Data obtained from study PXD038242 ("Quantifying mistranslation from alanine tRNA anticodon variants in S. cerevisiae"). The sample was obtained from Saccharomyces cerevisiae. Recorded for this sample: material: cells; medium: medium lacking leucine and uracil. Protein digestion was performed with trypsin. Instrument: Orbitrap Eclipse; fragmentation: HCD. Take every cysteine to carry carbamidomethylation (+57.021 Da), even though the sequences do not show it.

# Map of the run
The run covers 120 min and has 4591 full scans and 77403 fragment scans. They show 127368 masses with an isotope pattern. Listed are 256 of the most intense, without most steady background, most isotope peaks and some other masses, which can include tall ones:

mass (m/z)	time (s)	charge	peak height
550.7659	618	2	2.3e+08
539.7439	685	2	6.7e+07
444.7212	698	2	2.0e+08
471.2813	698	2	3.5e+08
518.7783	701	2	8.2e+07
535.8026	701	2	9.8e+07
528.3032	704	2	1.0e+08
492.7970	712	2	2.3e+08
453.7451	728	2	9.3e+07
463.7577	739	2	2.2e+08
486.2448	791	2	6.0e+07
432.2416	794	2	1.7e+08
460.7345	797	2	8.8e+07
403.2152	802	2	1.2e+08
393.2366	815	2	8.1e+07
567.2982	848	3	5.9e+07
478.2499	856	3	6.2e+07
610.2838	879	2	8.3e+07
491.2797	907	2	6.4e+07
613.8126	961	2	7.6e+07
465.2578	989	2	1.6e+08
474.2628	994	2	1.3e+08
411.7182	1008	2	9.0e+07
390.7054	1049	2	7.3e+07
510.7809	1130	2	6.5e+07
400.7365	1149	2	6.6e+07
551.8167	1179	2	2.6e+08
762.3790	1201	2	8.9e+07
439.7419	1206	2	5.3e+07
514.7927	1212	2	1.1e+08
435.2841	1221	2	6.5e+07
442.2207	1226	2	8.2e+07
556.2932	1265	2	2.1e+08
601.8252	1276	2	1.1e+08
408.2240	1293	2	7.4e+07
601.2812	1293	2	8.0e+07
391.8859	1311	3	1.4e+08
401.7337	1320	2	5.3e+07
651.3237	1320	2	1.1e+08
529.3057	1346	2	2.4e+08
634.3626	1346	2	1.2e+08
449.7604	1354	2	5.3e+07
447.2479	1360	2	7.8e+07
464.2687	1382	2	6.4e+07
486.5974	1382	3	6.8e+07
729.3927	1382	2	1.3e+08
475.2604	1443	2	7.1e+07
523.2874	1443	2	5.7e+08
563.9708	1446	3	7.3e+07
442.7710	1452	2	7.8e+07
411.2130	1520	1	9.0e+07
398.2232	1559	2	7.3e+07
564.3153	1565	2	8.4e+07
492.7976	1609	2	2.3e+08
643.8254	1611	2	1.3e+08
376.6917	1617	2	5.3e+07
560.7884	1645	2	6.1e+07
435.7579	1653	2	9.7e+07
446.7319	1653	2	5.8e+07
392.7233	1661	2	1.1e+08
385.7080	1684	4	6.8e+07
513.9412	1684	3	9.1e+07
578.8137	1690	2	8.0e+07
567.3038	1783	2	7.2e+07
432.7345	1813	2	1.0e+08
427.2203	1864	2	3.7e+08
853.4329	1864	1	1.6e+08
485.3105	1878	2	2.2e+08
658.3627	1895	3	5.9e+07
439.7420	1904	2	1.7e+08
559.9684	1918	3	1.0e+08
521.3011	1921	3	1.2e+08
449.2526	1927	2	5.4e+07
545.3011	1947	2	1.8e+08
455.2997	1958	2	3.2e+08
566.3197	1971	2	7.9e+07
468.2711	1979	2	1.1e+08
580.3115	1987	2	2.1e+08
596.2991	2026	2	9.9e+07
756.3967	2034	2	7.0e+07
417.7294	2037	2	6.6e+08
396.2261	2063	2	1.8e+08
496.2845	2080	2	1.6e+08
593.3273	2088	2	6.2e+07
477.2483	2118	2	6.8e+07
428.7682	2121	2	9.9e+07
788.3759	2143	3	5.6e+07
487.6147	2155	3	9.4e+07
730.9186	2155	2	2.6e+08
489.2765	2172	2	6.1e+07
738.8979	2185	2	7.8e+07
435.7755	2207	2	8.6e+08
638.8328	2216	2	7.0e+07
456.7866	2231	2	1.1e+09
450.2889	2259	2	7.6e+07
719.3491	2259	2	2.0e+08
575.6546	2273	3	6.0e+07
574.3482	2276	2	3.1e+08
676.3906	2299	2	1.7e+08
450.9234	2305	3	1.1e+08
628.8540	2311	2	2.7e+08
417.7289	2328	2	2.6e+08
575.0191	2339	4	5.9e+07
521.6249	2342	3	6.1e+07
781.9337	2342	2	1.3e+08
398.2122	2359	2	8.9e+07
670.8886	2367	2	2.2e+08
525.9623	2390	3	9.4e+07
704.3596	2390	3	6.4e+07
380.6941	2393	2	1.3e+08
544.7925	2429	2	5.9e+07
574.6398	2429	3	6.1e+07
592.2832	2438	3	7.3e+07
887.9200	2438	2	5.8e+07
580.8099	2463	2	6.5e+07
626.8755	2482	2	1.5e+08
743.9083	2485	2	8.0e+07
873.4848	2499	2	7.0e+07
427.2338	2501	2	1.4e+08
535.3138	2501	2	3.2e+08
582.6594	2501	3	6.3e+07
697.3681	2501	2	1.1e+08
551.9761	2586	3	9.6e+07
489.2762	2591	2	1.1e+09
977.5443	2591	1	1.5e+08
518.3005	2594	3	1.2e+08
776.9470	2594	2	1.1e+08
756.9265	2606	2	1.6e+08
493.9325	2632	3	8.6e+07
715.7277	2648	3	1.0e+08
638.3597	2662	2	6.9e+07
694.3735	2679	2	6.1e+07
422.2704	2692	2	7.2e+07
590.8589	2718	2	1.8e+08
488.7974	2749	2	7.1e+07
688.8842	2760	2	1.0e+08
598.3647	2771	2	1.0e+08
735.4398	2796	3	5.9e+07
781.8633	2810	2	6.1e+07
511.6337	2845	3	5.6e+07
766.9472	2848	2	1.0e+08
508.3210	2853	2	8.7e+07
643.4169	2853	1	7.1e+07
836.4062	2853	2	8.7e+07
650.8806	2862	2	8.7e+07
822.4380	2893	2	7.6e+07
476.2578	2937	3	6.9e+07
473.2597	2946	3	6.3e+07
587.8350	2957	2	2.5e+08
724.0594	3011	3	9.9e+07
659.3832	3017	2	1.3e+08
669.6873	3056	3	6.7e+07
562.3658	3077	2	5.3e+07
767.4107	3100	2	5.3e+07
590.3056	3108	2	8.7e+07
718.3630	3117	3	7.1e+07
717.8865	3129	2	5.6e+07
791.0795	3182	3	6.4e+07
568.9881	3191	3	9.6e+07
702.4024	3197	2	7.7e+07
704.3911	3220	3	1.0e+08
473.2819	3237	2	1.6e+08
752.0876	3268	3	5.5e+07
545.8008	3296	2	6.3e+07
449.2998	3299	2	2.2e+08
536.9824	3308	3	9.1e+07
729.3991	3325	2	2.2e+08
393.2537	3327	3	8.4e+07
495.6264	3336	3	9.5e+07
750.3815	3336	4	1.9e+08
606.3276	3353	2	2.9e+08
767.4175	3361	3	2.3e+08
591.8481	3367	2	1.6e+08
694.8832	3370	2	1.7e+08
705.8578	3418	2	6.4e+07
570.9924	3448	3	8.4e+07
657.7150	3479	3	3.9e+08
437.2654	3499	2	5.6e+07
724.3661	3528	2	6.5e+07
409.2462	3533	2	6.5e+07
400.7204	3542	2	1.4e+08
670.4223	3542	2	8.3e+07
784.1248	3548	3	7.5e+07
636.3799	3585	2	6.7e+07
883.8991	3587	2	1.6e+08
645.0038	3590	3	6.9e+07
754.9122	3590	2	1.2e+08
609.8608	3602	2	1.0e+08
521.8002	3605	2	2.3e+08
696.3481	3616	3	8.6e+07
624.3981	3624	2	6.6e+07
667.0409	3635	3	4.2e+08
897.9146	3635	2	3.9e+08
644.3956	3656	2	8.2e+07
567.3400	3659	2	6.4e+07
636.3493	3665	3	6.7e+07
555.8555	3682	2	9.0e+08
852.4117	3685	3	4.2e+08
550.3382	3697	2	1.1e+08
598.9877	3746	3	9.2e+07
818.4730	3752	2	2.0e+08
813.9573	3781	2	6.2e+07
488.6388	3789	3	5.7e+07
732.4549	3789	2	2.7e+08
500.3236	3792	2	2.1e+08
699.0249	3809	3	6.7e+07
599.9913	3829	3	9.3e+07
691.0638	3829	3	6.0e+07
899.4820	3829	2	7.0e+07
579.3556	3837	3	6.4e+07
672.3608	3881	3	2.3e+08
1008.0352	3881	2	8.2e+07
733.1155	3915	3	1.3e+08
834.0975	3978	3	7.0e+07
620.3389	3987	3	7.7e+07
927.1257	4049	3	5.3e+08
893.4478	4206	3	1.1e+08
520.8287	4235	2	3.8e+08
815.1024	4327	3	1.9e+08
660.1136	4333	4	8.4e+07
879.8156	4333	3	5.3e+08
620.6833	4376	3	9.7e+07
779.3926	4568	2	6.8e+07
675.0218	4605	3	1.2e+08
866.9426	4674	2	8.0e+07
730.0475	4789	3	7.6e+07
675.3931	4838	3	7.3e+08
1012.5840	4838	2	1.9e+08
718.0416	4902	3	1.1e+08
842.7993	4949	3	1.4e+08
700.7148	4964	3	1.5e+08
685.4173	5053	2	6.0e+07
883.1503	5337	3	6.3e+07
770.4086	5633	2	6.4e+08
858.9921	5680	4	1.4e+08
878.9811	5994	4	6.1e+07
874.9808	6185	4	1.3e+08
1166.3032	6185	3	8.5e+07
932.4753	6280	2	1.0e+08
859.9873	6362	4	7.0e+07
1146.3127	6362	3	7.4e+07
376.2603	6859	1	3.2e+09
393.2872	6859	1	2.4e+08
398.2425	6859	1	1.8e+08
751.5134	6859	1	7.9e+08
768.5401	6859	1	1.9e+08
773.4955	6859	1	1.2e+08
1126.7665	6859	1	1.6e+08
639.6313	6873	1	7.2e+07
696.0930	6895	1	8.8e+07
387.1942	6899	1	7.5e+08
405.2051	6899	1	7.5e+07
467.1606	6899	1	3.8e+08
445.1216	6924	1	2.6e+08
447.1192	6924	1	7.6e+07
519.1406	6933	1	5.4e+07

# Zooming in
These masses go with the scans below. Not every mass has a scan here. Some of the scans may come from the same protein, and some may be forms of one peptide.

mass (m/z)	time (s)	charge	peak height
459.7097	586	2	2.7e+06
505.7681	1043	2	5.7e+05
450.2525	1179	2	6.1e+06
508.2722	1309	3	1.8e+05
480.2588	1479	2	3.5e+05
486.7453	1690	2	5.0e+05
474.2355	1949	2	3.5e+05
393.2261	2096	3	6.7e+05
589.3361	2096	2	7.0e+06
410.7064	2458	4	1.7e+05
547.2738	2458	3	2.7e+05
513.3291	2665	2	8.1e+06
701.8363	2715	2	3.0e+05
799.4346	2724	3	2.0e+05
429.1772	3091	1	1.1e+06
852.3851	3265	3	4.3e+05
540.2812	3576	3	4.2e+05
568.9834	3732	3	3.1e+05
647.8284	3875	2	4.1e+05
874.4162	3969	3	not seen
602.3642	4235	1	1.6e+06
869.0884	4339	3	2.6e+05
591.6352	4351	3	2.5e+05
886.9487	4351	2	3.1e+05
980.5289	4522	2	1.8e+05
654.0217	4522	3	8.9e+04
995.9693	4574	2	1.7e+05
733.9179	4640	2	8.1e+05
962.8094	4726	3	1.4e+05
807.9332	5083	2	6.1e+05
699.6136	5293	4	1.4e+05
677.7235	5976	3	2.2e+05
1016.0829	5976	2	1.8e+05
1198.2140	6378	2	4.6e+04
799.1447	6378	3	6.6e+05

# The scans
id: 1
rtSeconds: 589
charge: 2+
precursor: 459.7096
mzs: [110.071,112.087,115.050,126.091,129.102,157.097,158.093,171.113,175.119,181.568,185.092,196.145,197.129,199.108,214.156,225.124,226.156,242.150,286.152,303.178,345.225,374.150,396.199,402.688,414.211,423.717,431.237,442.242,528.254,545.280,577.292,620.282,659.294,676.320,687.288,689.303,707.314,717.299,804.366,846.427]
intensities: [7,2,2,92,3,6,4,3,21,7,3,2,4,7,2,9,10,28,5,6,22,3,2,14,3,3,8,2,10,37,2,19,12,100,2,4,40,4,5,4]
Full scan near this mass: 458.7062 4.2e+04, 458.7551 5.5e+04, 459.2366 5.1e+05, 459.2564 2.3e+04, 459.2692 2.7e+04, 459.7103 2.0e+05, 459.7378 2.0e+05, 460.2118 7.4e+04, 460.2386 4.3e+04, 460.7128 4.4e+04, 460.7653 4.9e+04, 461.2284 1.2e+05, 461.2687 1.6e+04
Ions assigned: y1 +R (175.12), y2 +K[Acetyl] (345.23), y4 +CD (620.28), y5 +S (707.31), y6 +P (804.37), y6^2+ (402.69), b2 +GG (115.05), y1-17 (158.09), y3-18 (442.24), y5-18 (689.30), immonium R-17 (112.09), immonium K(ac)-17 (126.09)
Potential peptides:
- GGPSCDK[Acetyl]R | 90%
Protein: Ceramide synthase subunit LIP1 (LIP1, Q03579)

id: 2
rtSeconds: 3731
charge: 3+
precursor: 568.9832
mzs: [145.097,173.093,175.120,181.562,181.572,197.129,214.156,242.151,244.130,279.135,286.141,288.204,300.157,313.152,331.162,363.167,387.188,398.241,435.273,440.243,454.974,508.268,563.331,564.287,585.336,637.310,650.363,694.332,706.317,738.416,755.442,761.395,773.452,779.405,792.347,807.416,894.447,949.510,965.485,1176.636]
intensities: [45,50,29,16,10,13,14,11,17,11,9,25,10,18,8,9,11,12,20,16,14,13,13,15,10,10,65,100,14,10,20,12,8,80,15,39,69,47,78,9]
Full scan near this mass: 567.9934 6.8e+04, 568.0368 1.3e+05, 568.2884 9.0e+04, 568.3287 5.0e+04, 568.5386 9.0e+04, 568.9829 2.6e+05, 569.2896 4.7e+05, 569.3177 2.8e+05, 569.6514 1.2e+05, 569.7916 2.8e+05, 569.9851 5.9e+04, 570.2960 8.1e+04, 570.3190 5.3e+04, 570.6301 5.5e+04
Ions assigned: y1 +R (175.12), y2 +L (288.20), y3 +F (435.27), y4 +Q (563.33), y5 +S (650.36), y6 +E (779.41), y7 +K[Acetyl] (949.51), y9 +GK[Acetyl] (1176.64), b2 +QL (242.15), y6-18 (761.40), b7-18 (738.42), a2 (214.16), int. SQF (363.17), int. K[Acetyl]ES (387.19), int. GK[Acetyl]K[Acetyl] (398.24)
Potential peptides:
- QLSSLGK[Acetyl]K[Acetyl]ESQFLR | 90%
Protein: Serine/threonine-protein kinase CBK1 (CBK1, P53894)

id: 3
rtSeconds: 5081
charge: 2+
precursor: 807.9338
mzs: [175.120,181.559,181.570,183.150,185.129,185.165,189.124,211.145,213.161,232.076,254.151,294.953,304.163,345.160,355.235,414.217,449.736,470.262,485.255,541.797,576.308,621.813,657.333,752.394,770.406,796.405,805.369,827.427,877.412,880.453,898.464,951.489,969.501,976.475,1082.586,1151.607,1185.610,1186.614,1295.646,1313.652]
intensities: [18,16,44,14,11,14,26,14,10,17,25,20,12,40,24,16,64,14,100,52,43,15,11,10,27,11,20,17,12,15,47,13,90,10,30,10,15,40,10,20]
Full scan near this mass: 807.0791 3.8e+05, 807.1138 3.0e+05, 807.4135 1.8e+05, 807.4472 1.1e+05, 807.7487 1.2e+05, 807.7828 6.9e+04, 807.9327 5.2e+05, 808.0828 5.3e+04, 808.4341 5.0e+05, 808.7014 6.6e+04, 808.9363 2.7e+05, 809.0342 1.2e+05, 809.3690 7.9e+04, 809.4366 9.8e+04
Ions assigned: y2 +VA (189.12), b2 +IA (185.13), b3 +K[Acetyl] (355.24), b4 +D (470.26), b8 (770.41), b9 +G (827.43), b9^2+ (414.22), b10 +A (898.46), b10^2+ (449.74), b11 +A (969.50), b11^2+ (485.26), b12 +L (1082.59), b12^2+ (541.80), b13^2+ +C (621.81), b14 +A (1313.65), b14^2+ (657.33), b8-18 (752.39), b10-18 (880.45), b11-18 (951.49), b14-18 (1295.65), int. LV-28 (185.17), int. LV (213.16), int. CA (232.08), int. ALC (345.16)
Potential peptides:
- IAK[Acetyl]DGSGVGAALCALVA | 55%
- LAK[Acetyl]DGSGVGAALCALVA | 45%
The I/L forms fit the peaks equally well.
Protein: Glucokinase-1 (GLK1, P17709) (or a close relative)

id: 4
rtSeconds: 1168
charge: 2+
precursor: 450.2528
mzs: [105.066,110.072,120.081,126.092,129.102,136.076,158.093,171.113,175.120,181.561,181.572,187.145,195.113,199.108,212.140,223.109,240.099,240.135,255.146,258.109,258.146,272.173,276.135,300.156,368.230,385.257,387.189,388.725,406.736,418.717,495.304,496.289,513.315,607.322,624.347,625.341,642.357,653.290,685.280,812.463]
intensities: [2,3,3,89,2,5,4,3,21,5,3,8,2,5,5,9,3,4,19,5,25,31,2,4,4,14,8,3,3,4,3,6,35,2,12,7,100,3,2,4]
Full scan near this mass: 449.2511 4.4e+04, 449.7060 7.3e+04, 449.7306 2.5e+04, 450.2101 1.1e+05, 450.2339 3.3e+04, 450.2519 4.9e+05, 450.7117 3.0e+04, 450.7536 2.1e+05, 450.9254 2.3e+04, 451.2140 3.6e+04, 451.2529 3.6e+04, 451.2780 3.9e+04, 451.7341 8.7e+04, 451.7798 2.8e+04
Ions assigned: y1 +R (175.12), y2 +P (272.17), y3 +L (385.26), y4 +Q (513.32), y5 +E (642.36), y6 +K[Acetyl] (812.46), y6^2+ (406.74), b2 +SK[Acetyl] (258.15), b3 +E (387.19), y1-17 (158.09), y2-17 (255.15), y3-17 (368.23), y4-18 (495.30), y4-17 (496.29), y5-18 (624.35), b2-18 (240.14), int. EQ-18 (240.10), int. EQ (258.11), int. K[Acetyl]E (300.16), immonium K(ac)-17 (126.09)
Potential peptides:
- SK[Acetyl]EQLPR | 99%
Protein: Glucokinase-1 (GLK1, P17709)

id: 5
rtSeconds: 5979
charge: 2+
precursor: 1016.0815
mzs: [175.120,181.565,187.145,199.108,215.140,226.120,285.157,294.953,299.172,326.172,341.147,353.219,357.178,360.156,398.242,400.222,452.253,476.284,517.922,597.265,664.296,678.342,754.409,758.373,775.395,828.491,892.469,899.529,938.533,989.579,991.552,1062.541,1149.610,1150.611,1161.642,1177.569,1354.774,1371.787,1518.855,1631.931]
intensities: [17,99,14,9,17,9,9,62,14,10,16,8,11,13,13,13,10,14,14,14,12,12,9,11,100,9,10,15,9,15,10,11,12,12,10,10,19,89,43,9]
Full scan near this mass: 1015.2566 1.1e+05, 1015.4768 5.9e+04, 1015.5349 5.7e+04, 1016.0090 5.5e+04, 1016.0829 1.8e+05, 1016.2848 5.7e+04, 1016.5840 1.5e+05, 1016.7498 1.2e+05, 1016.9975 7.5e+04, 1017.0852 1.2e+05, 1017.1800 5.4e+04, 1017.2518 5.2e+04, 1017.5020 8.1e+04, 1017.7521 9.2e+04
Ions assigned: y1 +R (175.12), y8 (892.47), y9 +V (991.55), y10 +K[Acetyl] (1161.64), y12 +PI (1371.79), y13 +F (1518.86), y14 +I (1631.93), b2 +TL (215.14), b4 +GQ (400.22), y12-17 (1354.77), a2 (187.15), int. LGQ (299.17)
Potential peptides:
- TLGQIFPIK[Acetyl]VTSLLESSR | 90%
Protein: Autophagy-related protein 18 (ATG18, P43601)

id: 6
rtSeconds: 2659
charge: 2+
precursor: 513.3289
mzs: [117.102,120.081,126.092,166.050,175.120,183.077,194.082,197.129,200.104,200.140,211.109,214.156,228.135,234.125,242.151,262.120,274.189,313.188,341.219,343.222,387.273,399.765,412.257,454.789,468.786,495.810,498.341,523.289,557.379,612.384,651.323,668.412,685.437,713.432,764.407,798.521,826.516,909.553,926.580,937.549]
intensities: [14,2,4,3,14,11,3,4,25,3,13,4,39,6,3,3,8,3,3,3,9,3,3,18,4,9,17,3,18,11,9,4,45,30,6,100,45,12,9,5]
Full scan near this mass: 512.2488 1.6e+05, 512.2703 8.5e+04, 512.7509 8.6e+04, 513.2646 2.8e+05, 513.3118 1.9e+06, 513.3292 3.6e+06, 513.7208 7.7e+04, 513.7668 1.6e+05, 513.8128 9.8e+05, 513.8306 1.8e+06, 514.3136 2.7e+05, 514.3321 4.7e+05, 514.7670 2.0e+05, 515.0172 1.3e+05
Ions assigned: y1 +R (175.12), y2 +V (274.19), y3 +L (387.27), y4 +K[Acetyl] (557.38), y5 +Q (685.44), y5^2+ (343.22), y6 +I (798.52), y6^2+ (399.77), y7 +Q (926.58), b2 +VQ (228.14), b3 +I (341.22), y5-17 (668.41), y7-17 (909.55), b2-17 (211.11), a2 (200.14), int. QI-28 (214.16), int. QI (242.15), int. IQK[Acetyl] (412.26), immonium K(ac)-17 (126.09)
Potential peptides:
- VQIQK[Acetyl]LVR | 99%
Protein: Glucokinase-1 (GLK1, P17709)

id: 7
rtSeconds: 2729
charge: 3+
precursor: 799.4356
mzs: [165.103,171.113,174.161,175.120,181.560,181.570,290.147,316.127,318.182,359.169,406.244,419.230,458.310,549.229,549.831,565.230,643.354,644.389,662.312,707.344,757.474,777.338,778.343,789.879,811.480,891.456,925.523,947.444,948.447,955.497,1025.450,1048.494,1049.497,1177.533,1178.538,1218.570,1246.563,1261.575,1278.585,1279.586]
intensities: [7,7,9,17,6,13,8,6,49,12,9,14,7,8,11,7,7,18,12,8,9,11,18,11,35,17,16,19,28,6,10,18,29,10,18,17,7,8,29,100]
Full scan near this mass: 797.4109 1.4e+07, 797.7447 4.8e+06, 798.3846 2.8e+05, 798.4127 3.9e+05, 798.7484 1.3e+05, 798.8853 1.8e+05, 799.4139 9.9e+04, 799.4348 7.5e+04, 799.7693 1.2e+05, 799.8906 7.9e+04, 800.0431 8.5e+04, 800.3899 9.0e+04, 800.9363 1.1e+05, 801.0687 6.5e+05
Ions assigned: y1 +R (175.12), y6 (811.48), y6^2+ (406.24), y7 +N (925.52), a2 (171.11)
Potential peptides:
- TPQPINHLTNQNLNPK[Acetyl]QIQR | 60%
Protein: SAGA complex subunit SGF73 (SGF73, P53165), if the peptide is right

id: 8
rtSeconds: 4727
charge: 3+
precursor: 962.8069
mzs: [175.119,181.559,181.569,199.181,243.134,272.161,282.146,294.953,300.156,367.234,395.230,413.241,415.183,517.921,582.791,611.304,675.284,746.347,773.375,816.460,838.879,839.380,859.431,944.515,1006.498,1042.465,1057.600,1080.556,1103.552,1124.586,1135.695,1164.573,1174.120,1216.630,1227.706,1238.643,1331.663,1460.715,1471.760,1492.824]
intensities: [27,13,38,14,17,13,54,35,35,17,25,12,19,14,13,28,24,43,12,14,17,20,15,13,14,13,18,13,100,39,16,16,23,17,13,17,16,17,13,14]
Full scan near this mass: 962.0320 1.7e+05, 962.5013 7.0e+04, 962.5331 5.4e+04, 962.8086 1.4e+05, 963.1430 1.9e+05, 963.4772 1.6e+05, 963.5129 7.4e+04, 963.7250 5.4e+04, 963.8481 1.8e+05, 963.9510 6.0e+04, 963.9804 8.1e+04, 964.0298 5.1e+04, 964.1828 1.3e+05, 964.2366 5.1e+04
Ions assigned: y1 +R (175.12), y6 (746.35), y7 +I (859.43), y8 +F (1006.50), y9 +P (1103.55), y10 +L (1216.63), y11 +D (1331.66), y12 +E (1460.72), b10-18 (1042.47), int. PVK[Acetyl] (367.23), int. K[Acetyl]ED (415.18), int. PVK[Acetyl]ED (611.30)
Potential peptides:
- EQMTK[Acetyl]QGGSAPVK[Acetyl]EDLPFIGYTYSR | 35%
Protein: Serine/threonine-protein kinase CBK1 (CBK1, P53894), if the peptide is right

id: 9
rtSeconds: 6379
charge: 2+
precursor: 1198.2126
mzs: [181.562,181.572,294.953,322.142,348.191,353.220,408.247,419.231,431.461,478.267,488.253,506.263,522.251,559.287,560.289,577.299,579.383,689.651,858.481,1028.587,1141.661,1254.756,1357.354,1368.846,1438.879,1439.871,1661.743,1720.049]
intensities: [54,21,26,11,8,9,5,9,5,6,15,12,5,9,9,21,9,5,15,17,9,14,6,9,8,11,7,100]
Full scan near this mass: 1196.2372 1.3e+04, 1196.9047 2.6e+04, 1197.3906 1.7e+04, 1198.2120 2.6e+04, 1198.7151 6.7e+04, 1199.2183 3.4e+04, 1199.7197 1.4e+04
Ions assigned: y7 (858.48), y12 (1438.88), y15 +PIA (1720.05), b3 +SAY (322.14), b5 +LA (506.26), b6 +A (577.30), b11 (1028.59), b12 +I (1141.66), b13 +L (1254.76), b5-18 (488.25), b6-18 (559.29), a5 (478.27), int. AYL (348.19), int. PIAA (353.22), int. AYLA (419.23), y12 isotope (1439.87)
Potential peptides:
- SAYLAAVPIAAILIK[Acetyl]TNALNK[Acetyl]R | 30%
- SAYLAAVPLAAILIK[Acetyl]TNALNK[Acetyl]R | 10%
The I/L forms fit the peaks equally well.
Protein: Glucokinase-1 (GLK1, P17709) (or a close relative), if the peptide is right

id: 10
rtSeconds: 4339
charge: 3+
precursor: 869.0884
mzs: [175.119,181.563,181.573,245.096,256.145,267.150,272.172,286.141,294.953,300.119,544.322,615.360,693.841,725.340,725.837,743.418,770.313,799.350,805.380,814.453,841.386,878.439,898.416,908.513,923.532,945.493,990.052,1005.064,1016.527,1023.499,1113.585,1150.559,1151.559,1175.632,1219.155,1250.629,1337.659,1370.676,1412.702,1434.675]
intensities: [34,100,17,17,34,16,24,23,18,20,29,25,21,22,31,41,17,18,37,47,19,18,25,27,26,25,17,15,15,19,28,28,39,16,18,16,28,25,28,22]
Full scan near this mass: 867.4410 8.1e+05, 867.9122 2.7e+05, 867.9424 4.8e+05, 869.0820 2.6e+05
Ions assigned: y1 +R (175.12), y4 +AK[Acetyl]Q (544.32), y5 +A (615.36), y6 +Q (743.42), y7 +A (814.45), y8 +M (945.49), y9 +A (1016.53), y10 +P (1113.59), y13 +PDS (1412.70), a2 (267.15), int. PDS (300.12)
Potential peptides:
- FFPTDELENVPDSPAMAQAAK[Acetyl]QR selected as M+1 | 90%
Protein: Serine/threonine-protein kinase CBK1 (CBK1, P53894)

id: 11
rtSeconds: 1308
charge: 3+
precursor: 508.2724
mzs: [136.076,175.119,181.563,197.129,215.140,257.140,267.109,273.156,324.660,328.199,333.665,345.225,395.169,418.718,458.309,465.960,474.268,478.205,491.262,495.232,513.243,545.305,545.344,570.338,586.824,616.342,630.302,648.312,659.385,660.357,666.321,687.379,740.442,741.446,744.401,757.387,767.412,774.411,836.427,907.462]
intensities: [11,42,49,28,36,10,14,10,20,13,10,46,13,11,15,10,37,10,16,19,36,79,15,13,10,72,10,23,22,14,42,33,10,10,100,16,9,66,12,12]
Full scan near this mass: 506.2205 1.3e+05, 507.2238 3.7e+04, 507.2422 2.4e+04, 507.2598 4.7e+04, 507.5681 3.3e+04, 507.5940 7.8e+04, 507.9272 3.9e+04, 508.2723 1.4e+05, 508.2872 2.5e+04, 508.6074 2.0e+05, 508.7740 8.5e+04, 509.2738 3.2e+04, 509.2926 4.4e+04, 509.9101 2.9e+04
Ions assigned: y1 +R (175.12), y2 +K[Acetyl] (345.23), y3 +E (474.27), y4 +A (545.31), y4^2+ (273.16), y5 +A (616.34), y6 +A (687.38), y7 +G (744.40), b2 +EH (267.11), b3 +Q (395.17), b5 +TK[Acetyl] (666.32), b5^2+ (333.67), b7 +IG (836.43), b7^2+ (418.72), b8 +A (907.46), y2-17 (328.20), b4-18 (478.21), b5-18 (648.31), b5-18^2+ (324.66)
Potential peptides:
- EHQTK[Acetyl]IGAAAEK[Acetyl]R | 90%
Protein: SAGA complex subunit SGF73 (SGF73, P53165)

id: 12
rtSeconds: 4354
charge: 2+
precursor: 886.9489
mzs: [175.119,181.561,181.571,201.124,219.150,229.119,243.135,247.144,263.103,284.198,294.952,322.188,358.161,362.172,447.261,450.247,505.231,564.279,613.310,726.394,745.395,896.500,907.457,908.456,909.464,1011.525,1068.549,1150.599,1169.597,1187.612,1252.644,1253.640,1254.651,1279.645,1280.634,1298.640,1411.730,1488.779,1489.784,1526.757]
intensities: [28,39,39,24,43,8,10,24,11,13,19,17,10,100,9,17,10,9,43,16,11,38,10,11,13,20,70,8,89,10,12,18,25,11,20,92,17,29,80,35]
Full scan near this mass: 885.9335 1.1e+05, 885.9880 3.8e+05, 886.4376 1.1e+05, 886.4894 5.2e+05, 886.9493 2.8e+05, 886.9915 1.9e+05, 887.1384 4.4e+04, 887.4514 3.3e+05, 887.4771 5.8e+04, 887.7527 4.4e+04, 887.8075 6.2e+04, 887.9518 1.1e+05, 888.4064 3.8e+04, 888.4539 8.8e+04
Ions assigned: y1 +R (175.12), y2 +F (322.19), y3 +Q (450.25), y4 +Y (613.31), y5 +I (726.39), y6 +K[Acetyl] (896.50), y7 +D (1011.53), y8 +G (1068.55), y9 +T (1169.60), y10 +E (1298.64), y11 +I (1411.73), y12 +D (1526.76), b2 +VF (247.14), b3 +D (362.17), y10-18 (1280.63), a2 (219.15), int. DI-28 (201.12), int. DI (229.12), int. IE (243.14), int. FD (263.10), int. K[Acetyl]I (284.20), int. DIE (358.16), int. K[Acetyl]IY (447.26), int. FDIE (505.23)
Potential peptides:
- VFDIETGDK[Acetyl]IYQFR | 99%
Protein: Autophagy-related protein 18 (ATG18, P43601)

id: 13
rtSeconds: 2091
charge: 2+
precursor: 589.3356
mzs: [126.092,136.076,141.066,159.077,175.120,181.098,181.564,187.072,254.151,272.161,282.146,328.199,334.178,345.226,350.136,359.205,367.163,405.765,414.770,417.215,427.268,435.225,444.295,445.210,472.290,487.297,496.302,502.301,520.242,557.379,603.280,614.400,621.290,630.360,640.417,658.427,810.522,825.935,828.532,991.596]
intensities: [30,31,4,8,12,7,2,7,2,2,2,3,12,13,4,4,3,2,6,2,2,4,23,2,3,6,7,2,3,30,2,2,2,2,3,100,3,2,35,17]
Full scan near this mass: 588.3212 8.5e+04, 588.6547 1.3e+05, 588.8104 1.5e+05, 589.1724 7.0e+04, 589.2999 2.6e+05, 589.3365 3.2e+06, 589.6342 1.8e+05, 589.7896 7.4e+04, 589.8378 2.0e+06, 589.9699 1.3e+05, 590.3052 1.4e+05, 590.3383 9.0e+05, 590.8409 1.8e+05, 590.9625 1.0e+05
Ions assigned: y1 +R (175.12), y2 +K[Acetyl] (345.23), y3 +V (444.30), y4 +I (557.38), y5 +T (658.43), y6 +K[Acetyl] (828.53), y6^2+ (414.77), y7 +Y (991.60), y7^2+ (496.30), b2 +GE (187.07), b3 +Y (350.14), b4 +K[Acetyl] (520.24), b5 +T (621.29), y2-17 (328.20), y3-17 (427.27), y5-18 (640.42), y6-18 (810.52), y6-18^2+ (405.77), y7-18^2+ (487.30), b5-18 (603.28), a2 (159.08), int. K[Acetyl]T-18 (254.15), int. K[Acetyl]T (272.16), int. YK[Acetyl] (334.18), int. YK[Acetyl]T-18 (417.22), int. YK[Acetyl]T (435.23), immonium K(ac)-17 (126.09), immonium Y (136.08)
Potential peptides:
- GEYK[Acetyl]TIVK[Acetyl]R | 90%
Protein: Ceramide synthase subunit LIP1 (LIP1, Q03579)

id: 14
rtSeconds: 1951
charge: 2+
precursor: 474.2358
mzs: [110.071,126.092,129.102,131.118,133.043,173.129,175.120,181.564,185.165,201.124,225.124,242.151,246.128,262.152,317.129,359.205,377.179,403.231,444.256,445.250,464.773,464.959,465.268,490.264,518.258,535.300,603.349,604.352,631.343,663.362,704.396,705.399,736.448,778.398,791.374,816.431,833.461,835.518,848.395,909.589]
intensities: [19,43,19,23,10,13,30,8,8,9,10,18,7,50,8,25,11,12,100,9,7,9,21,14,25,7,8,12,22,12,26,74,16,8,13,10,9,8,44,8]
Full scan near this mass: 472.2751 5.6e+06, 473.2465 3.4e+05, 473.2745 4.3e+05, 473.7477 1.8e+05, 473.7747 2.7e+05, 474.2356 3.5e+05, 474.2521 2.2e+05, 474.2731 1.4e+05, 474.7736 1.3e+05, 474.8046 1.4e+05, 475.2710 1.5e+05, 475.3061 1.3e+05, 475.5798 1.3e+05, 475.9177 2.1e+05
Ions assigned: y1 +R (175.12), y3 +LD (403.23), y4 +D (518.26), y5 +L (631.34), y6 +C (791.37), y7 +G (848.40), b3 +VGC (317.13), a2 (129.10), immonium C(cam) (133.04)
Potential peptides:
- VGCLDLDR | 99%
Protein: SAGA complex subunit SGF73 (SGF73, P53165)

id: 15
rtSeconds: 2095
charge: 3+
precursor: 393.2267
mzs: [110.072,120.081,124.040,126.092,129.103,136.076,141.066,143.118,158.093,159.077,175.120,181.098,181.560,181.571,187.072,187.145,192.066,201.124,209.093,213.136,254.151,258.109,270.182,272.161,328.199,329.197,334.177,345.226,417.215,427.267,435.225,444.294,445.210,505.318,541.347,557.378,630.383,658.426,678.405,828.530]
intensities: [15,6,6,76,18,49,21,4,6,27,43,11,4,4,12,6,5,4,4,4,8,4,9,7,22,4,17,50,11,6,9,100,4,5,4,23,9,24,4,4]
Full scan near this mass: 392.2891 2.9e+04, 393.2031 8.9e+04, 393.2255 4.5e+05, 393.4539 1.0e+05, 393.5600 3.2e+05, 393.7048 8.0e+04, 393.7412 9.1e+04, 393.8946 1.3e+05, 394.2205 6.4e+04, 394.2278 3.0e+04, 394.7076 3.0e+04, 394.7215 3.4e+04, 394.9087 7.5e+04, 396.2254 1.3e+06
Same neutral mass as scan 13, in a different charge state and at about the same time. The peaks in common include scan 13's b2, y1, y2, y3, y4, y5 and y6.
Ions assigned: y1 +R (175.12), y2 +K[Acetyl] (345.23), y3 +V (444.29), y4 +I (557.38), y5 +T (658.43), y6 +K[Acetyl] (828.53), b2 +GE (187.07), y1-17 (158.09), y2-17 (328.20), y3-17 (427.27), a2 (159.08), int. K[Acetyl]T-18 (254.15), int. VK[Acetyl] (270.18), int. K[Acetyl]T (272.16), int. YK[Acetyl] (334.18), int. YK[Acetyl]T-18 (417.22), int. YK[Acetyl]T (435.23), immonium K(ac)-17 (126.09), immonium Y (136.08), immonium K(ac) (143.12)
Potential peptides:
- GEYK[Acetyl]TIVK[Acetyl]R | 90%
Protein: Ceramide synthase subunit LIP1 (LIP1, Q03579)

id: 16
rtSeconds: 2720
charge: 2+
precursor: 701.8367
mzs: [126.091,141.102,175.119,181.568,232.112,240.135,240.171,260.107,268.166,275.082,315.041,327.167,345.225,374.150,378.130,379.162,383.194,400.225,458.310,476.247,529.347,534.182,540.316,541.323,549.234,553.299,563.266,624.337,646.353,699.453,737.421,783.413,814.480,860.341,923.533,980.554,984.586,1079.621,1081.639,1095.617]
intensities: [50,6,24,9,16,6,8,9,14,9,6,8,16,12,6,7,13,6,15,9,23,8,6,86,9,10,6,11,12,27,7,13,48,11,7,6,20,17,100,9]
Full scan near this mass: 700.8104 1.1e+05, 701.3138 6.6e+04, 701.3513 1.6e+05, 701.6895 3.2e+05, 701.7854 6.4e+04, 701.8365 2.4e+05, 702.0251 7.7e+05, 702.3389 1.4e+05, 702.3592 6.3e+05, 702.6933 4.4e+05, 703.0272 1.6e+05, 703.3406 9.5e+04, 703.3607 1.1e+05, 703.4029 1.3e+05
Ions assigned: y1 +R (175.12), y4 +ATE (476.25), y5 +K[Acetyl] (646.35), y6 +H (783.41), b6^2+ (379.16), immonium K(ac)-17 (126.09)
Potential peptides:
- [Acetyl]-SFDDLHK[Acetyl]ATER | 90%
Protein: Glucokinase-1 (GLK1, P17709)

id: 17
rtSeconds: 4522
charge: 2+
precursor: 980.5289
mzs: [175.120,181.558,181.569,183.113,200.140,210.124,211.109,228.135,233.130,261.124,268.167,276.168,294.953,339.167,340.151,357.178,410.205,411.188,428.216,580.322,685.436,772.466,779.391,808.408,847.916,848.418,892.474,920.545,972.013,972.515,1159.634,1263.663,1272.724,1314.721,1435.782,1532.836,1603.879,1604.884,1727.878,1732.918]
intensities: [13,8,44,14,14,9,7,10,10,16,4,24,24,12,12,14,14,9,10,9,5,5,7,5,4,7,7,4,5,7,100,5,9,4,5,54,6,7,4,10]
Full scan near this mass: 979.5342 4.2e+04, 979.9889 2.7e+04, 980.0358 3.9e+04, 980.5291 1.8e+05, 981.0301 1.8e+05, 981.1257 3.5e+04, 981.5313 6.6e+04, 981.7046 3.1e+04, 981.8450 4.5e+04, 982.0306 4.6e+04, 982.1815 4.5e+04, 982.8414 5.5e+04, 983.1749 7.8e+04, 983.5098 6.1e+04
Ions assigned: y1 +R (175.12), y2 +T (276.17), y7 (779.39), y8 +L (892.47), y10 +PK[Acetyl] (1159.63), y10^2+ (580.32), y11 +I (1272.72), y12 +Y (1435.78), y13 +P (1532.84), y14 +A (1603.88), y15 +E (1732.92), b2 +QV (228.14), b3 +E (357.18), b4 +A (428.22), b2-18 (210.12), b2-17 (211.11), b3-18 (339.17), b3-17 (340.15), b4-18 (410.21), b4-17 (411.19), a2 (200.14), precursor-17^2+ (972.01), int. PY-28 (233.13), int. PY (261.12), int. PK[Acetyl] (268.17), precursor-17^2+ isotope (972.52), y14 isotope (1604.88)
Potential peptides:
- QVEAPYIPK[Acetyl]LSSITDTR | 99%
Protein: Serine/threonine-protein kinase CBK1 (CBK1, P53894)

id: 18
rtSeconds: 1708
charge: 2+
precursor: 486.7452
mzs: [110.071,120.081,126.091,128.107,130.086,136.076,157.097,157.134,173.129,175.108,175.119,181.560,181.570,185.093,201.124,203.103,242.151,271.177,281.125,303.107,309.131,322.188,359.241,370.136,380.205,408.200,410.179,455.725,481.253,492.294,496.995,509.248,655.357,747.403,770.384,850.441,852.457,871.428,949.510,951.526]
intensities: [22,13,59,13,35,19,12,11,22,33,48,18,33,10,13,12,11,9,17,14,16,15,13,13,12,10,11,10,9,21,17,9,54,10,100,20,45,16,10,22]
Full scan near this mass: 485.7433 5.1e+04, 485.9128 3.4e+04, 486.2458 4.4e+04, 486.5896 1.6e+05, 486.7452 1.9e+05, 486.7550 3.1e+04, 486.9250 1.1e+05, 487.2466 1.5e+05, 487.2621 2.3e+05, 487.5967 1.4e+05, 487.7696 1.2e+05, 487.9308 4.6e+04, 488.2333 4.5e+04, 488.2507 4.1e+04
Ions assigned: y1 +R (175.12), y2 +F (322.19), y3 +K[Acetyl] (492.29), y4 +Y (655.36), y5 +D (770.38), y6 +T (871.43), b2 +TT (203.10), b2-18 (185.09), a2 (175.11), immonium F (120.08), immonium K(ac)-17 (126.09), immonium Y (136.08)
Potential peptides:
- TTDYK[Acetyl]FR | 99%
Protein: SAGA complex subunit SGF73 (SGF73, P53165)

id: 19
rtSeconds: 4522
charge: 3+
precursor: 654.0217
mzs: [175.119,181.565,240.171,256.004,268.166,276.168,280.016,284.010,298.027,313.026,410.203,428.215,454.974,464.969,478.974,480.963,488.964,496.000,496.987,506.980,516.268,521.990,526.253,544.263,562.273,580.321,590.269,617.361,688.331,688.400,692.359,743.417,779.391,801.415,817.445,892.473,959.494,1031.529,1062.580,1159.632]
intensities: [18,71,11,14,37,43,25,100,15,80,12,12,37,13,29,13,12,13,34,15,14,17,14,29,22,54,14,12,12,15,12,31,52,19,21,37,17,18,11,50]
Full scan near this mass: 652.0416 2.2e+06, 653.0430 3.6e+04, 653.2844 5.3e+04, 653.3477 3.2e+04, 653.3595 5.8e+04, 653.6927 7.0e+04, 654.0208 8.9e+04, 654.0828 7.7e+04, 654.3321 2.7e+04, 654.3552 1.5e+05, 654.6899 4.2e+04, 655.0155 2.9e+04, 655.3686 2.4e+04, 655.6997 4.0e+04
The same neutral mass as scan 17, at another charge and at about the same time. Shared peaks include scan 17's b4, y1, y2, y7, y8, y10 and y10^2+.
Ions assigned: y1 +R (175.12), y2 +T (276.17), y6 (692.36), y7 +S (779.39), y8 +L (892.47), y9 +K[Acetyl] (1062.58), y10 +P (1159.63), y10^2+ (580.32), b4 (428.22), b6 +PY (688.33), b7 +I (801.42), b4-18 (410.20)
Potential peptides:
- QVEAPYIPK[Acetyl]LSSITDTR | 99%
Protein: Serine/threonine-protein kinase CBK1 (CBK1, P53894)

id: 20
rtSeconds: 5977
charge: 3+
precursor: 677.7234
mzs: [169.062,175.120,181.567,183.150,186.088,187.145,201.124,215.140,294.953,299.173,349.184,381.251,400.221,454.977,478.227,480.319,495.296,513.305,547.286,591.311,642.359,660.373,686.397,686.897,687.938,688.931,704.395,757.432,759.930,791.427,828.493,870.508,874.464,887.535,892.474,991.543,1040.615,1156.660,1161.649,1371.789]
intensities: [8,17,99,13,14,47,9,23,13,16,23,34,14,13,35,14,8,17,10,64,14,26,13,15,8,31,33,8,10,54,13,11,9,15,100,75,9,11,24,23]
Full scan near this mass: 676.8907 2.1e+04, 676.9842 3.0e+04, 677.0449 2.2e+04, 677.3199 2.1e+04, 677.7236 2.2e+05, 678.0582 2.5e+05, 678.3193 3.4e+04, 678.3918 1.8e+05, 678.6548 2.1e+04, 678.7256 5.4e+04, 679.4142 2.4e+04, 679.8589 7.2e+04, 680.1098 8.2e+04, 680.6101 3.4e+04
Same neutral mass as scan 5, at another charge and at about the same time. The peaks in common include scan 5's b2, b4, y1, y8, y9, y10 and y12.
Ions assigned: y1 +R (175.12), y3 +SS (349.18), y4 +E (478.23), y5 +L (591.31), y6 +L (704.40), y7 +S (791.43), y8 +T (892.47), y9 +V (991.54), y10 +K[Acetyl] (1161.65), y12 +PI (1371.79), y12^2+ (686.40), y13^2+ +F (759.93), b2 +TL (215.14), b4 +GQ (400.22), b5 +I (513.31), b6 +F (660.37), b7 +P (757.43), b8 +I (870.51), b9 +K[Acetyl] (1040.62), y8-18 (874.46), b5-18 (495.30), b6-18 (642.36), a2 (187.15), int. GQ (186.09), int. VT (201.12), int. LGQ (299.17), int. PIK[Acetyl] (381.25), int. PIK[Acetyl]V (480.32), y12^2+ isotope (686.90)
Potential peptides:
- TLGQIFPIK[Acetyl]VTSLLESSR | 99%
Protein: Autophagy-related protein 18 (ATG18, P43601)

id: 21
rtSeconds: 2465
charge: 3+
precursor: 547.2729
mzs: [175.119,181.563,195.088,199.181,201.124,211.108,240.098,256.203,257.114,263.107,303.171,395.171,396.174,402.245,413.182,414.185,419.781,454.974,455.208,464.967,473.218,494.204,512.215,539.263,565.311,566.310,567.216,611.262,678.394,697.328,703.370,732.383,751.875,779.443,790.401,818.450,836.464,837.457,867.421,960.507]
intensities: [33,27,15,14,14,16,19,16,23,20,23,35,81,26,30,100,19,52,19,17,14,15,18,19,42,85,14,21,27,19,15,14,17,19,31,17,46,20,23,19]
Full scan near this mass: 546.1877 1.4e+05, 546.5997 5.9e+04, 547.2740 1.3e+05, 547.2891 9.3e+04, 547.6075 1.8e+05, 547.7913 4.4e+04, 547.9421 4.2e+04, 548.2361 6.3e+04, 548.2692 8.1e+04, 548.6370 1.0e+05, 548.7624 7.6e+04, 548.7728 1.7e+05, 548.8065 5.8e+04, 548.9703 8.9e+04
Ions assigned: y1 +R (175.12), y4 +PFF (566.31), y5 +H (703.37), y6 +S (790.40), y7 +K[Acetyl] (960.51), y13^2+ (751.88), b2 +HG (195.09), b6 (567.22)
Potential peptides:
- HGGADEIK[Acetyl]SHPFFR | 99%
Protein: Serine/threonine-protein kinase CBK1 (CBK1, P53894)

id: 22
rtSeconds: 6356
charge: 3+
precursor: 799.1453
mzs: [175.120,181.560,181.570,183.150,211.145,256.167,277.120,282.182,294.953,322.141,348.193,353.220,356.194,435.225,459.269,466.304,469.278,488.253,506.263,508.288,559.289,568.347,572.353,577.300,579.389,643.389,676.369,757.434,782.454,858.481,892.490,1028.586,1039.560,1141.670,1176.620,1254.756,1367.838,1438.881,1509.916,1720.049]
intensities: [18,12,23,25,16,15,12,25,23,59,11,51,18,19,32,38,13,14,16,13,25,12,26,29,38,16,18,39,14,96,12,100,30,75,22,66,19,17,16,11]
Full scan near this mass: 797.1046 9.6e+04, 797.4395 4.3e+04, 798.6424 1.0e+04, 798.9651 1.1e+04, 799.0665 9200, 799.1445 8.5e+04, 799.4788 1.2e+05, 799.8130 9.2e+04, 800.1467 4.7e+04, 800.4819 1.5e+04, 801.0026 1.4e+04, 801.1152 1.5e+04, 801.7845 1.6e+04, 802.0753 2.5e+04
Ions assigned: y1 +R (175.12), y3 +NK[Acetyl] (459.27), y4 +L (572.35), y5 +A (643.39), y6 +N (757.43), y7 +T (858.48), y12 (1438.88), y13 +A (1509.92), y15 +PI (1720.05), b3 +SAY (322.14), b4 +L (435.23), b5 +A (506.26), b6 +A (577.30), b7 +V (676.37), b11 (1028.59), b12 +I (1141.67), b13 +L (1254.76), b14 +I (1367.84), b5-18 (488.25), b6-18 (559.29), int. PI-28 (183.15), int. PI (211.15), int. LAA (256.17), int. PIA (282.18), int. AYL (348.19), int. PIAA (353.22), int. PIAAI (466.30), int. ALNK[Acetyl] (469.28), int. PIAAIL (579.39)
Potential peptides:
- SAYLAAVPIAAILIK[Acetyl]TNALNK[Acetyl]R | 65%
- SAYLAAVPLAAILIK[Acetyl]TNALNK[Acetyl]R | 20%
The I/L forms fit the peaks equally well.
Protein: Glucokinase-1 (GLK1, P17709) (or a close relative)

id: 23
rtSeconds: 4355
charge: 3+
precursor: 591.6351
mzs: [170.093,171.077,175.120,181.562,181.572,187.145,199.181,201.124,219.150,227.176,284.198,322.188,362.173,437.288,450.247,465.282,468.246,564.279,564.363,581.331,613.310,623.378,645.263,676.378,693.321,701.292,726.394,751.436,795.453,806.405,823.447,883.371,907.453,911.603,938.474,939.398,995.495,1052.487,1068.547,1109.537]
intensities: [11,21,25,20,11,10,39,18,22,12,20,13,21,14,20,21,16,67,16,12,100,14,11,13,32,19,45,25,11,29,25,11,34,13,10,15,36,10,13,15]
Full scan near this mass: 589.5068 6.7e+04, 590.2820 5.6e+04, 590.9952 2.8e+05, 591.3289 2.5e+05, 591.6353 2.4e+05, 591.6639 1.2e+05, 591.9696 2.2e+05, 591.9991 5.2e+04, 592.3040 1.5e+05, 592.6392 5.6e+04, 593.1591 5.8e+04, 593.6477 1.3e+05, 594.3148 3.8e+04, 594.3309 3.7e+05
Same neutral mass as scan 12, at another charge and at about the same time. Recurring here: scan 12's b3, y1, y2, y3, y4, y5 and y8.
Ions assigned: y1 +R (175.12), y2 +F (322.19), y3 +Q (450.25), y4 +Y (613.31), y5 +I (726.39), y8 +GDK[Acetyl] (1068.55), b3 +VFD (362.17), a2 (219.15)
Potential peptides:
- VFDIETGDK[Acetyl]IYQFR | 99%
Protein: Autophagy-related protein 18 (ATG18, P43601)

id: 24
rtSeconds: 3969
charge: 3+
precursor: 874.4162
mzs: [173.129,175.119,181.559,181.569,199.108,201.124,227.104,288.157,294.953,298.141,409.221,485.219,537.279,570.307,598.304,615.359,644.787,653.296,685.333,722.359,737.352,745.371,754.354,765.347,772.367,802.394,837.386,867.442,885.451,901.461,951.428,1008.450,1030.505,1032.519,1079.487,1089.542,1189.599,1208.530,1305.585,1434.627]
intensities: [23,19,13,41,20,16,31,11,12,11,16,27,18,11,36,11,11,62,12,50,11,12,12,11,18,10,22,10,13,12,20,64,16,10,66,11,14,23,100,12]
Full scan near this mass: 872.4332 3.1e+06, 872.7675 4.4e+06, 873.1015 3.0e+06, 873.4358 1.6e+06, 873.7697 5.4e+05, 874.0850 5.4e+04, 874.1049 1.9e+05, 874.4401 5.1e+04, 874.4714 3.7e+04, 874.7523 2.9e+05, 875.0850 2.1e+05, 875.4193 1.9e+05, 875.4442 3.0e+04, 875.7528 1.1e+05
Ions assigned: nothing assigned
Potential peptides: unknown

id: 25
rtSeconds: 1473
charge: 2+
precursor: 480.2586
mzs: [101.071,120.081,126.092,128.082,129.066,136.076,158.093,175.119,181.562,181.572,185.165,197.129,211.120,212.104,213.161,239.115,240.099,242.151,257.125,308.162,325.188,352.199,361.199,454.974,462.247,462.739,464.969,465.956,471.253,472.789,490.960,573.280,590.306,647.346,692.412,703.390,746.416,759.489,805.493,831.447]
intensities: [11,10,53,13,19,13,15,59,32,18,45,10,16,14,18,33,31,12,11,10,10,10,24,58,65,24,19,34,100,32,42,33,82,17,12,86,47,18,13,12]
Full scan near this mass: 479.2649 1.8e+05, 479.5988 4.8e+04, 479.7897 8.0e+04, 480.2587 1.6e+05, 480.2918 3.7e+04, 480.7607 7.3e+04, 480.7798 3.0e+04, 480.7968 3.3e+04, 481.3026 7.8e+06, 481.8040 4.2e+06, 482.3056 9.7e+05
Ions assigned: y1 +R (175.12), y2 +W (361.20), y3 +T (462.25), y4 +Q (590.31), y5 +I (703.39), y5^2+ (352.20), y6 +Q (831.45), b2 +QQ (257.13), y1-17 (158.09), y4-17 (573.28), b2-18 (239.12), b2-17 (240.10), a1 (101.07), precursor-18^2+ (471.25), int. QI (242.15)
Potential peptides:
- QQIQTWR | 99%
Protein: Serine/threonine-protein kinase CBK1 (CBK1, P53894)

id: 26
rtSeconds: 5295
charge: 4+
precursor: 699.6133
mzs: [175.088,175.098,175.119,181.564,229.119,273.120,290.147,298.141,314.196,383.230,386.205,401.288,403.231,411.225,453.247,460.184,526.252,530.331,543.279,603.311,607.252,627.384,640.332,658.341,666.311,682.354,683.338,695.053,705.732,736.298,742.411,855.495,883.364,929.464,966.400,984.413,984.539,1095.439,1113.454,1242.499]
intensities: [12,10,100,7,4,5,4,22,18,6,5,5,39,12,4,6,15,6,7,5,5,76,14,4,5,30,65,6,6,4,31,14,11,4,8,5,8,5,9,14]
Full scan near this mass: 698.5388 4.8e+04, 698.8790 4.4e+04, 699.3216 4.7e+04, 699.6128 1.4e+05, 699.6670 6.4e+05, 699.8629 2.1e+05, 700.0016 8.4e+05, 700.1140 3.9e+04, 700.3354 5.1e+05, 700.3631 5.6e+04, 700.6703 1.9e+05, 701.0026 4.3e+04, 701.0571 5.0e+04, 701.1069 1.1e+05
Ions assigned: y1 +R (175.12), y17^2+ (929.46), b4 (453.25)
Potential peptides:
- HLTTPFQLSSEVLSHIEIDDSTGLR | 60%
Protein: Glucokinase-1 (GLK1, P17709), if the peptide is right

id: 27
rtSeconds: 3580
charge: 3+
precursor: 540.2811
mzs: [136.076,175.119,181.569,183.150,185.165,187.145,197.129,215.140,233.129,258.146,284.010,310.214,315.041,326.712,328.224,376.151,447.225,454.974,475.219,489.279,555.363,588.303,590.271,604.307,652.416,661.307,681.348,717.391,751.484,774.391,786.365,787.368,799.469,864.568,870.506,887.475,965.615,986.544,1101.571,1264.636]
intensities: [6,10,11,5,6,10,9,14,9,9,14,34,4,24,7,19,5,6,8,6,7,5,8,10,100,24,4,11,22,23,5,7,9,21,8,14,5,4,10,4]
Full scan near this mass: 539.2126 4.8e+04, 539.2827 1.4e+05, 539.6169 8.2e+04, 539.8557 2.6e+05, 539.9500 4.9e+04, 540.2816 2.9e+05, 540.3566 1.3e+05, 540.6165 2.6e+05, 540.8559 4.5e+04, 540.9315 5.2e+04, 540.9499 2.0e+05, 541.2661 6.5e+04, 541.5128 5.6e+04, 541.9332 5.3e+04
Ions assigned: y1 +R (175.12), y4 +DYH (590.27), y5 +A (661.31), y6 +L (774.39), y7 +L (887.48), y8 +V (986.54), y9 +D (1101.57), y10 +Y (1264.64), y11^2+ +P (681.35), b2 +SK[Acetyl] (258.15), int. PYD (376.15), int. PYDV (475.22), int. PYDVL (588.30), immonium Y (136.08)
Potential peptides:
- SK[Acetyl]PYDVLLADYHR | 98%
Protein: SAGA complex subunit SGF73 (SGF73, P53165)

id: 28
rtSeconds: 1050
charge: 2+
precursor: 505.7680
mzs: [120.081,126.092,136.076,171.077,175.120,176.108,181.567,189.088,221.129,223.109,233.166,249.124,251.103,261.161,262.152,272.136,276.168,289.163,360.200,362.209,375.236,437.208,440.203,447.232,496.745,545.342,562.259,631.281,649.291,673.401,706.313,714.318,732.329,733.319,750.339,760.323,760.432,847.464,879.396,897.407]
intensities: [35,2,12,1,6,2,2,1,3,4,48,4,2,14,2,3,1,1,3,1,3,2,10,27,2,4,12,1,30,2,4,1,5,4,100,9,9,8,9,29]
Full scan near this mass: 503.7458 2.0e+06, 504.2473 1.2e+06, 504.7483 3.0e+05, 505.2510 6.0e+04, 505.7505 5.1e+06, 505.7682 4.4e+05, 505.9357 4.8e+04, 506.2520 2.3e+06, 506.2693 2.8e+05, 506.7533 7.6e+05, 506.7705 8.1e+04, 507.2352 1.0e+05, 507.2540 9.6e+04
Ions assigned: y1 +R (175.12), y2 +S (262.15), y3 +L (375.24), y4 +K[Acetyl] (545.34), y5 +Q (673.40), y6 +S (760.43), y7 +S (847.46), b2 +YS (251.10), a2 (223.11), immonium K(ac)-17 (126.09), immonium Y (136.08)
Potential peptides:
- YSSQK[Acetyl]LSR | 90%
Protein: Autophagy-related protein 18 (ATG18, P43601)

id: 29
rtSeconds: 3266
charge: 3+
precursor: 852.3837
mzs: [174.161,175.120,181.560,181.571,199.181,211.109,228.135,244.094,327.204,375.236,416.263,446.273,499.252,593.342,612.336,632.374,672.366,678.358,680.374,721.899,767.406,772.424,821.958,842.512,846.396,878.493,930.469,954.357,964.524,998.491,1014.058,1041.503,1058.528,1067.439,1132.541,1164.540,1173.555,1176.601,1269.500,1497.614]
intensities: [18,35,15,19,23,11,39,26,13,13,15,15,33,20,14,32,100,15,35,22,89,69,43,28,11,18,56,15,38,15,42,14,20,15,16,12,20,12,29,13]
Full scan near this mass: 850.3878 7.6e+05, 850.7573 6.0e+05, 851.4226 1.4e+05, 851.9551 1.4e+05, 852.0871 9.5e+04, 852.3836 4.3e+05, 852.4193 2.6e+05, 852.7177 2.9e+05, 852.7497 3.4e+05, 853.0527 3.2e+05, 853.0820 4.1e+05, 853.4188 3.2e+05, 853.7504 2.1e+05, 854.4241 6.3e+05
Ions assigned: y1 +R (175.12), y3 +TK[Acetyl] (446.27), y4 +F (593.34), y5 +S (680.37), y6 +S (767.41), y7 +Y (930.47), y8 +Q (1058.53), y9 +D (1173.56), b2 +DQ (244.09), b9 (954.36), b10 +I (1067.44), b12 +SD (1269.50), b14 +LD (1497.61), y8-17 (1041.50)
Potential peptides:
- DQQDAGHSDISDLDQYSSFTK[Acetyl]R | 99%
Protein: Autophagy-related protein 18 (ATG18, P43601)

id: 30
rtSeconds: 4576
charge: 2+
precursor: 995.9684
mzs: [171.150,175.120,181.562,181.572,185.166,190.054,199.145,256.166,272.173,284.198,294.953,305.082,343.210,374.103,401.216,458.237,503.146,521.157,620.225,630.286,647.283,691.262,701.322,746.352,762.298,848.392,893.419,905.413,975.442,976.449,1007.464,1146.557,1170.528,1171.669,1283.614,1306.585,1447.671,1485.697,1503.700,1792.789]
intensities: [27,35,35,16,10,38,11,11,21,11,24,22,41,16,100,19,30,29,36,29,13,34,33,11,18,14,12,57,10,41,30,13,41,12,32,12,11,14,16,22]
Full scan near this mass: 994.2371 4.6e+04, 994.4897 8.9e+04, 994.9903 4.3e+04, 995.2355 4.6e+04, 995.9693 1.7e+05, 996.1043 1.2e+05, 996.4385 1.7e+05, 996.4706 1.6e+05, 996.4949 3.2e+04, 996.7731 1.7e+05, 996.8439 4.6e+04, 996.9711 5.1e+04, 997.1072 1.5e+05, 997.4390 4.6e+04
Ions assigned: y1 +R (175.12), y3 +PE (401.22), y5 +MD (647.28), y6 +V (746.35), y7 +F (893.42), y8 +N (1007.46), y9 +Y (1170.53), y10 +L (1283.61), y12 +GY (1503.70), y15 +SSD (1792.79), b2 +VV (199.15), y12-18 (1485.70), a2 (171.15)
Potential peptides:
- VVSSDGYLYNFVMDPER | 99%
Protein: Autophagy-related protein 18 (ATG18, P43601)

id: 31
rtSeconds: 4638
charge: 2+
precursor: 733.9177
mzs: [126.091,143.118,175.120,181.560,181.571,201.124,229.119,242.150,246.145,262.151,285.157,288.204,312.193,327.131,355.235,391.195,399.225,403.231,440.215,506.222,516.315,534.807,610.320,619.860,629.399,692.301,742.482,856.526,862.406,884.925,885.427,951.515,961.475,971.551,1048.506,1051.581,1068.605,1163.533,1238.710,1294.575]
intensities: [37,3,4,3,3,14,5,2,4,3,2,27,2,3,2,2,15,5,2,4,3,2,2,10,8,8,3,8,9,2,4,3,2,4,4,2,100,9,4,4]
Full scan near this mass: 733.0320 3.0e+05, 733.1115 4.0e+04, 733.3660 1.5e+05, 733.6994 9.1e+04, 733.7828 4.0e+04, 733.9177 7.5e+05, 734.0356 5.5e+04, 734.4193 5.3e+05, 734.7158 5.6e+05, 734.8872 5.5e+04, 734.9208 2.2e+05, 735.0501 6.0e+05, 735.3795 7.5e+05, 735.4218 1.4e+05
Ions assigned: y1 +R (175.12), y2 +I (288.20), y3 +D (403.23), y4 +I (516.32), y5 +L (629.40), y6 +I (742.48), y7 +N (856.53), y8 +D (971.55), y9 +P (1068.61), y9^2+ (534.81), y10 +K[Acetyl] (1238.71), y10^2+ (619.86), b2 +DI (229.12), b3 +K[Acetyl] (399.23), b8 (951.52), y9-17 (1051.58), a2 (201.12), int. PDN (327.13), int. PDNI (440.22), immonium K(ac)-17 (126.09), immonium K(ac) (143.12)
Potential peptides:
- DIK[Acetyl]PDNILIDIR | 99%
Protein: Serine/threonine-protein kinase CBK1 (CBK1, P53894)

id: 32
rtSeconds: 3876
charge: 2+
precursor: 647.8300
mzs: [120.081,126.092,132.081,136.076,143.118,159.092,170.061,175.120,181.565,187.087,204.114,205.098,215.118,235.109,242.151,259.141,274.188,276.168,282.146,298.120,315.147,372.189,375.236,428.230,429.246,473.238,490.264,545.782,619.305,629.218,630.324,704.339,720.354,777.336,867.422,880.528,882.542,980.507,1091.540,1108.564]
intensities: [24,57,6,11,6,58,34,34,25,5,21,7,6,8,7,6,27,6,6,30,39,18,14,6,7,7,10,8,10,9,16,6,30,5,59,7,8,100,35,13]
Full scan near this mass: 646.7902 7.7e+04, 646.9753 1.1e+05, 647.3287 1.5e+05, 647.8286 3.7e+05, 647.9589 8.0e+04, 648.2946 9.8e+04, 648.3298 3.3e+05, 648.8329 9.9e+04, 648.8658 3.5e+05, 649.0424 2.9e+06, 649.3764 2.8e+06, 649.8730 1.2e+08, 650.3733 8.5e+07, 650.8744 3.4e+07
Ions assigned: y1 +R (175.12), y2 +T (276.17), y3 +V (375.24), y4 +D (490.26), y5 +E (619.31), y6 +T (720.35), y7 +F (867.42), y8 +L (980.51), y9 +Q (1108.56), b2 +WQ (315.15), b3 +L (428.23), y2-17 (259.14), y4-17 (473.24), y9-17 (1091.54), y9-18^2+ (545.78), b2-17 (298.12), int. QL (242.15), immonium F (120.08), immonium W (159.09)
Potential peptides:
- WQLFTEDVTR | 99%
Protein: Serine/threonine-protein kinase CBK1 (CBK1, P53894)

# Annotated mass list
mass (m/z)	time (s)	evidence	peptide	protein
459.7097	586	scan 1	GGPSCDK[Acetyl]R	LIP1
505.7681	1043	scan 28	YSSQK[Acetyl]LSR	ATG18
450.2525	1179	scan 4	SK[Acetyl]EQLPR	GLK1
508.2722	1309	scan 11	EHQTK[Acetyl]IGAAAEK[Acetyl]R	SGF73
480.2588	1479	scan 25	QQIQTWR	CBK1
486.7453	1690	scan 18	TTDYK[Acetyl]FR	SGF73
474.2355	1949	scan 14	VGCLDLDR	SGF73
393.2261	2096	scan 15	GEYK[Acetyl]TIVK[Acetyl]R	LIP1
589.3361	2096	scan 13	GEYK[Acetyl]TIVK[Acetyl]R	LIP1
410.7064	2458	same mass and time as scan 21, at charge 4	HGGADEIK[Acetyl]SHPFFR	CBK1
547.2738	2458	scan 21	HGGADEIK[Acetyl]SHPFFR	CBK1
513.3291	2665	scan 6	VQIQK[Acetyl]LVR	GLK1
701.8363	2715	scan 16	[Acetyl]-SFDDLHK[Acetyl]ATER	GLK1
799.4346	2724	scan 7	TPQPINHLTNQNLNPK[Acetyl]QIQR (uncertain)	SGF73, if the peptide is right
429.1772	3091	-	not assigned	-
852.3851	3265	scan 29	DQQDAGHSDISDLDQYSSFTK[Acetyl]R	ATG18
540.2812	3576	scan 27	SK[Acetyl]PYDVLLADYHR	SGF73
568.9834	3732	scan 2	QLSSLGK[Acetyl]K[Acetyl]ESQFLR	CBK1
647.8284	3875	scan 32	WQLFTEDVTR	CBK1
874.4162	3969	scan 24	not assigned	-
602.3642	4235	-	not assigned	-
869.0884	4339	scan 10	FFPTDELENVPDSPAMAQAAK[Acetyl]QR selected as M+1	CBK1
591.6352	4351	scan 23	VFDIETGDK[Acetyl]IYQFR	ATG18
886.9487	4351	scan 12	VFDIETGDK[Acetyl]IYQFR	ATG18
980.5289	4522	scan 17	QVEAPYIPK[Acetyl]LSSITDTR	CBK1
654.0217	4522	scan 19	QVEAPYIPK[Acetyl]LSSITDTR	CBK1
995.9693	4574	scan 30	VVSSDGYLYNFVMDPER	ATG18
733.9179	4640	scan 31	DIK[Acetyl]PDNILIDIR	CBK1
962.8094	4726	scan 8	EQMTK[Acetyl]QGGSAPVK[Acetyl]EDLPFIGYTYSR (only a guess)	CBK1, if the peptide is right
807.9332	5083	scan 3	IAK[Acetyl]DGSGVGAALCALVA (I or L uncertain)	GLK1 (or a close relative)
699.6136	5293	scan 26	HLTTPFQLSSEVLSHIEIDDSTGLR (uncertain)	GLK1, if the peptide is right
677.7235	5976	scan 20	TLGQIFPIK[Acetyl]VTSLLESSR	ATG18
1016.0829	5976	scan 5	TLGQIFPIK[Acetyl]VTSLLESSR	ATG18
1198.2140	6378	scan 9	SAYLAAVPIAAILIK[Acetyl]TNALNK[Acetyl]R (only a guess)	GLK1 (or a close relative), if the peptide is right
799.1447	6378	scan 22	SAYLAAVPIAAILIK[Acetyl]TNALNK[Acetyl]R (I or L uncertain)	GLK1 (or a close relative)

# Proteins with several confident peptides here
- Scans 1, 13 and 15: 2 peptides of Ceramide synthase subunit LIP1 (LIP1, Q03579). These scans cover residues 71-87 of its 150 residues.
- Scans 2, 10, 17, 19, 21, 25, 31 and 32: 7 peptides of Serine/threonine-protein kinase CBK1 (CBK1, P53894). These scans cover residues 328-341, 444-453, 475-486, 555-561, 660-673 and 682-721 of its 756 residues. Scan 8 may belong here too.
- Scans 3, 4, 6, 16 and 22: 5 peptides of Glucokinase-1 (GLK1, P17709). These scans cover residues 2-12, 354-360, 405-412, 418-439 and 484-500 of its 500 residues. 2 of the peptides could also come from a close relative. Scans 9 and 26 may belong here too.
- Scans 5, 12, 20, 23, 28, 29 and 30: 5 peptides of Autophagy-related protein 18 (ATG18, P43601). These scans cover residues 185-206, 272-285, 381-388, 393-410 and 469-485 of its 500 residues.
- Scans 11, 14, 18 and 27: 4 peptides of SAGA complex subunit SGF73 (SGF73, P53165). These scans cover residues 264-289 and 416-430 of its 657 residues. Scan 7 may belong here too.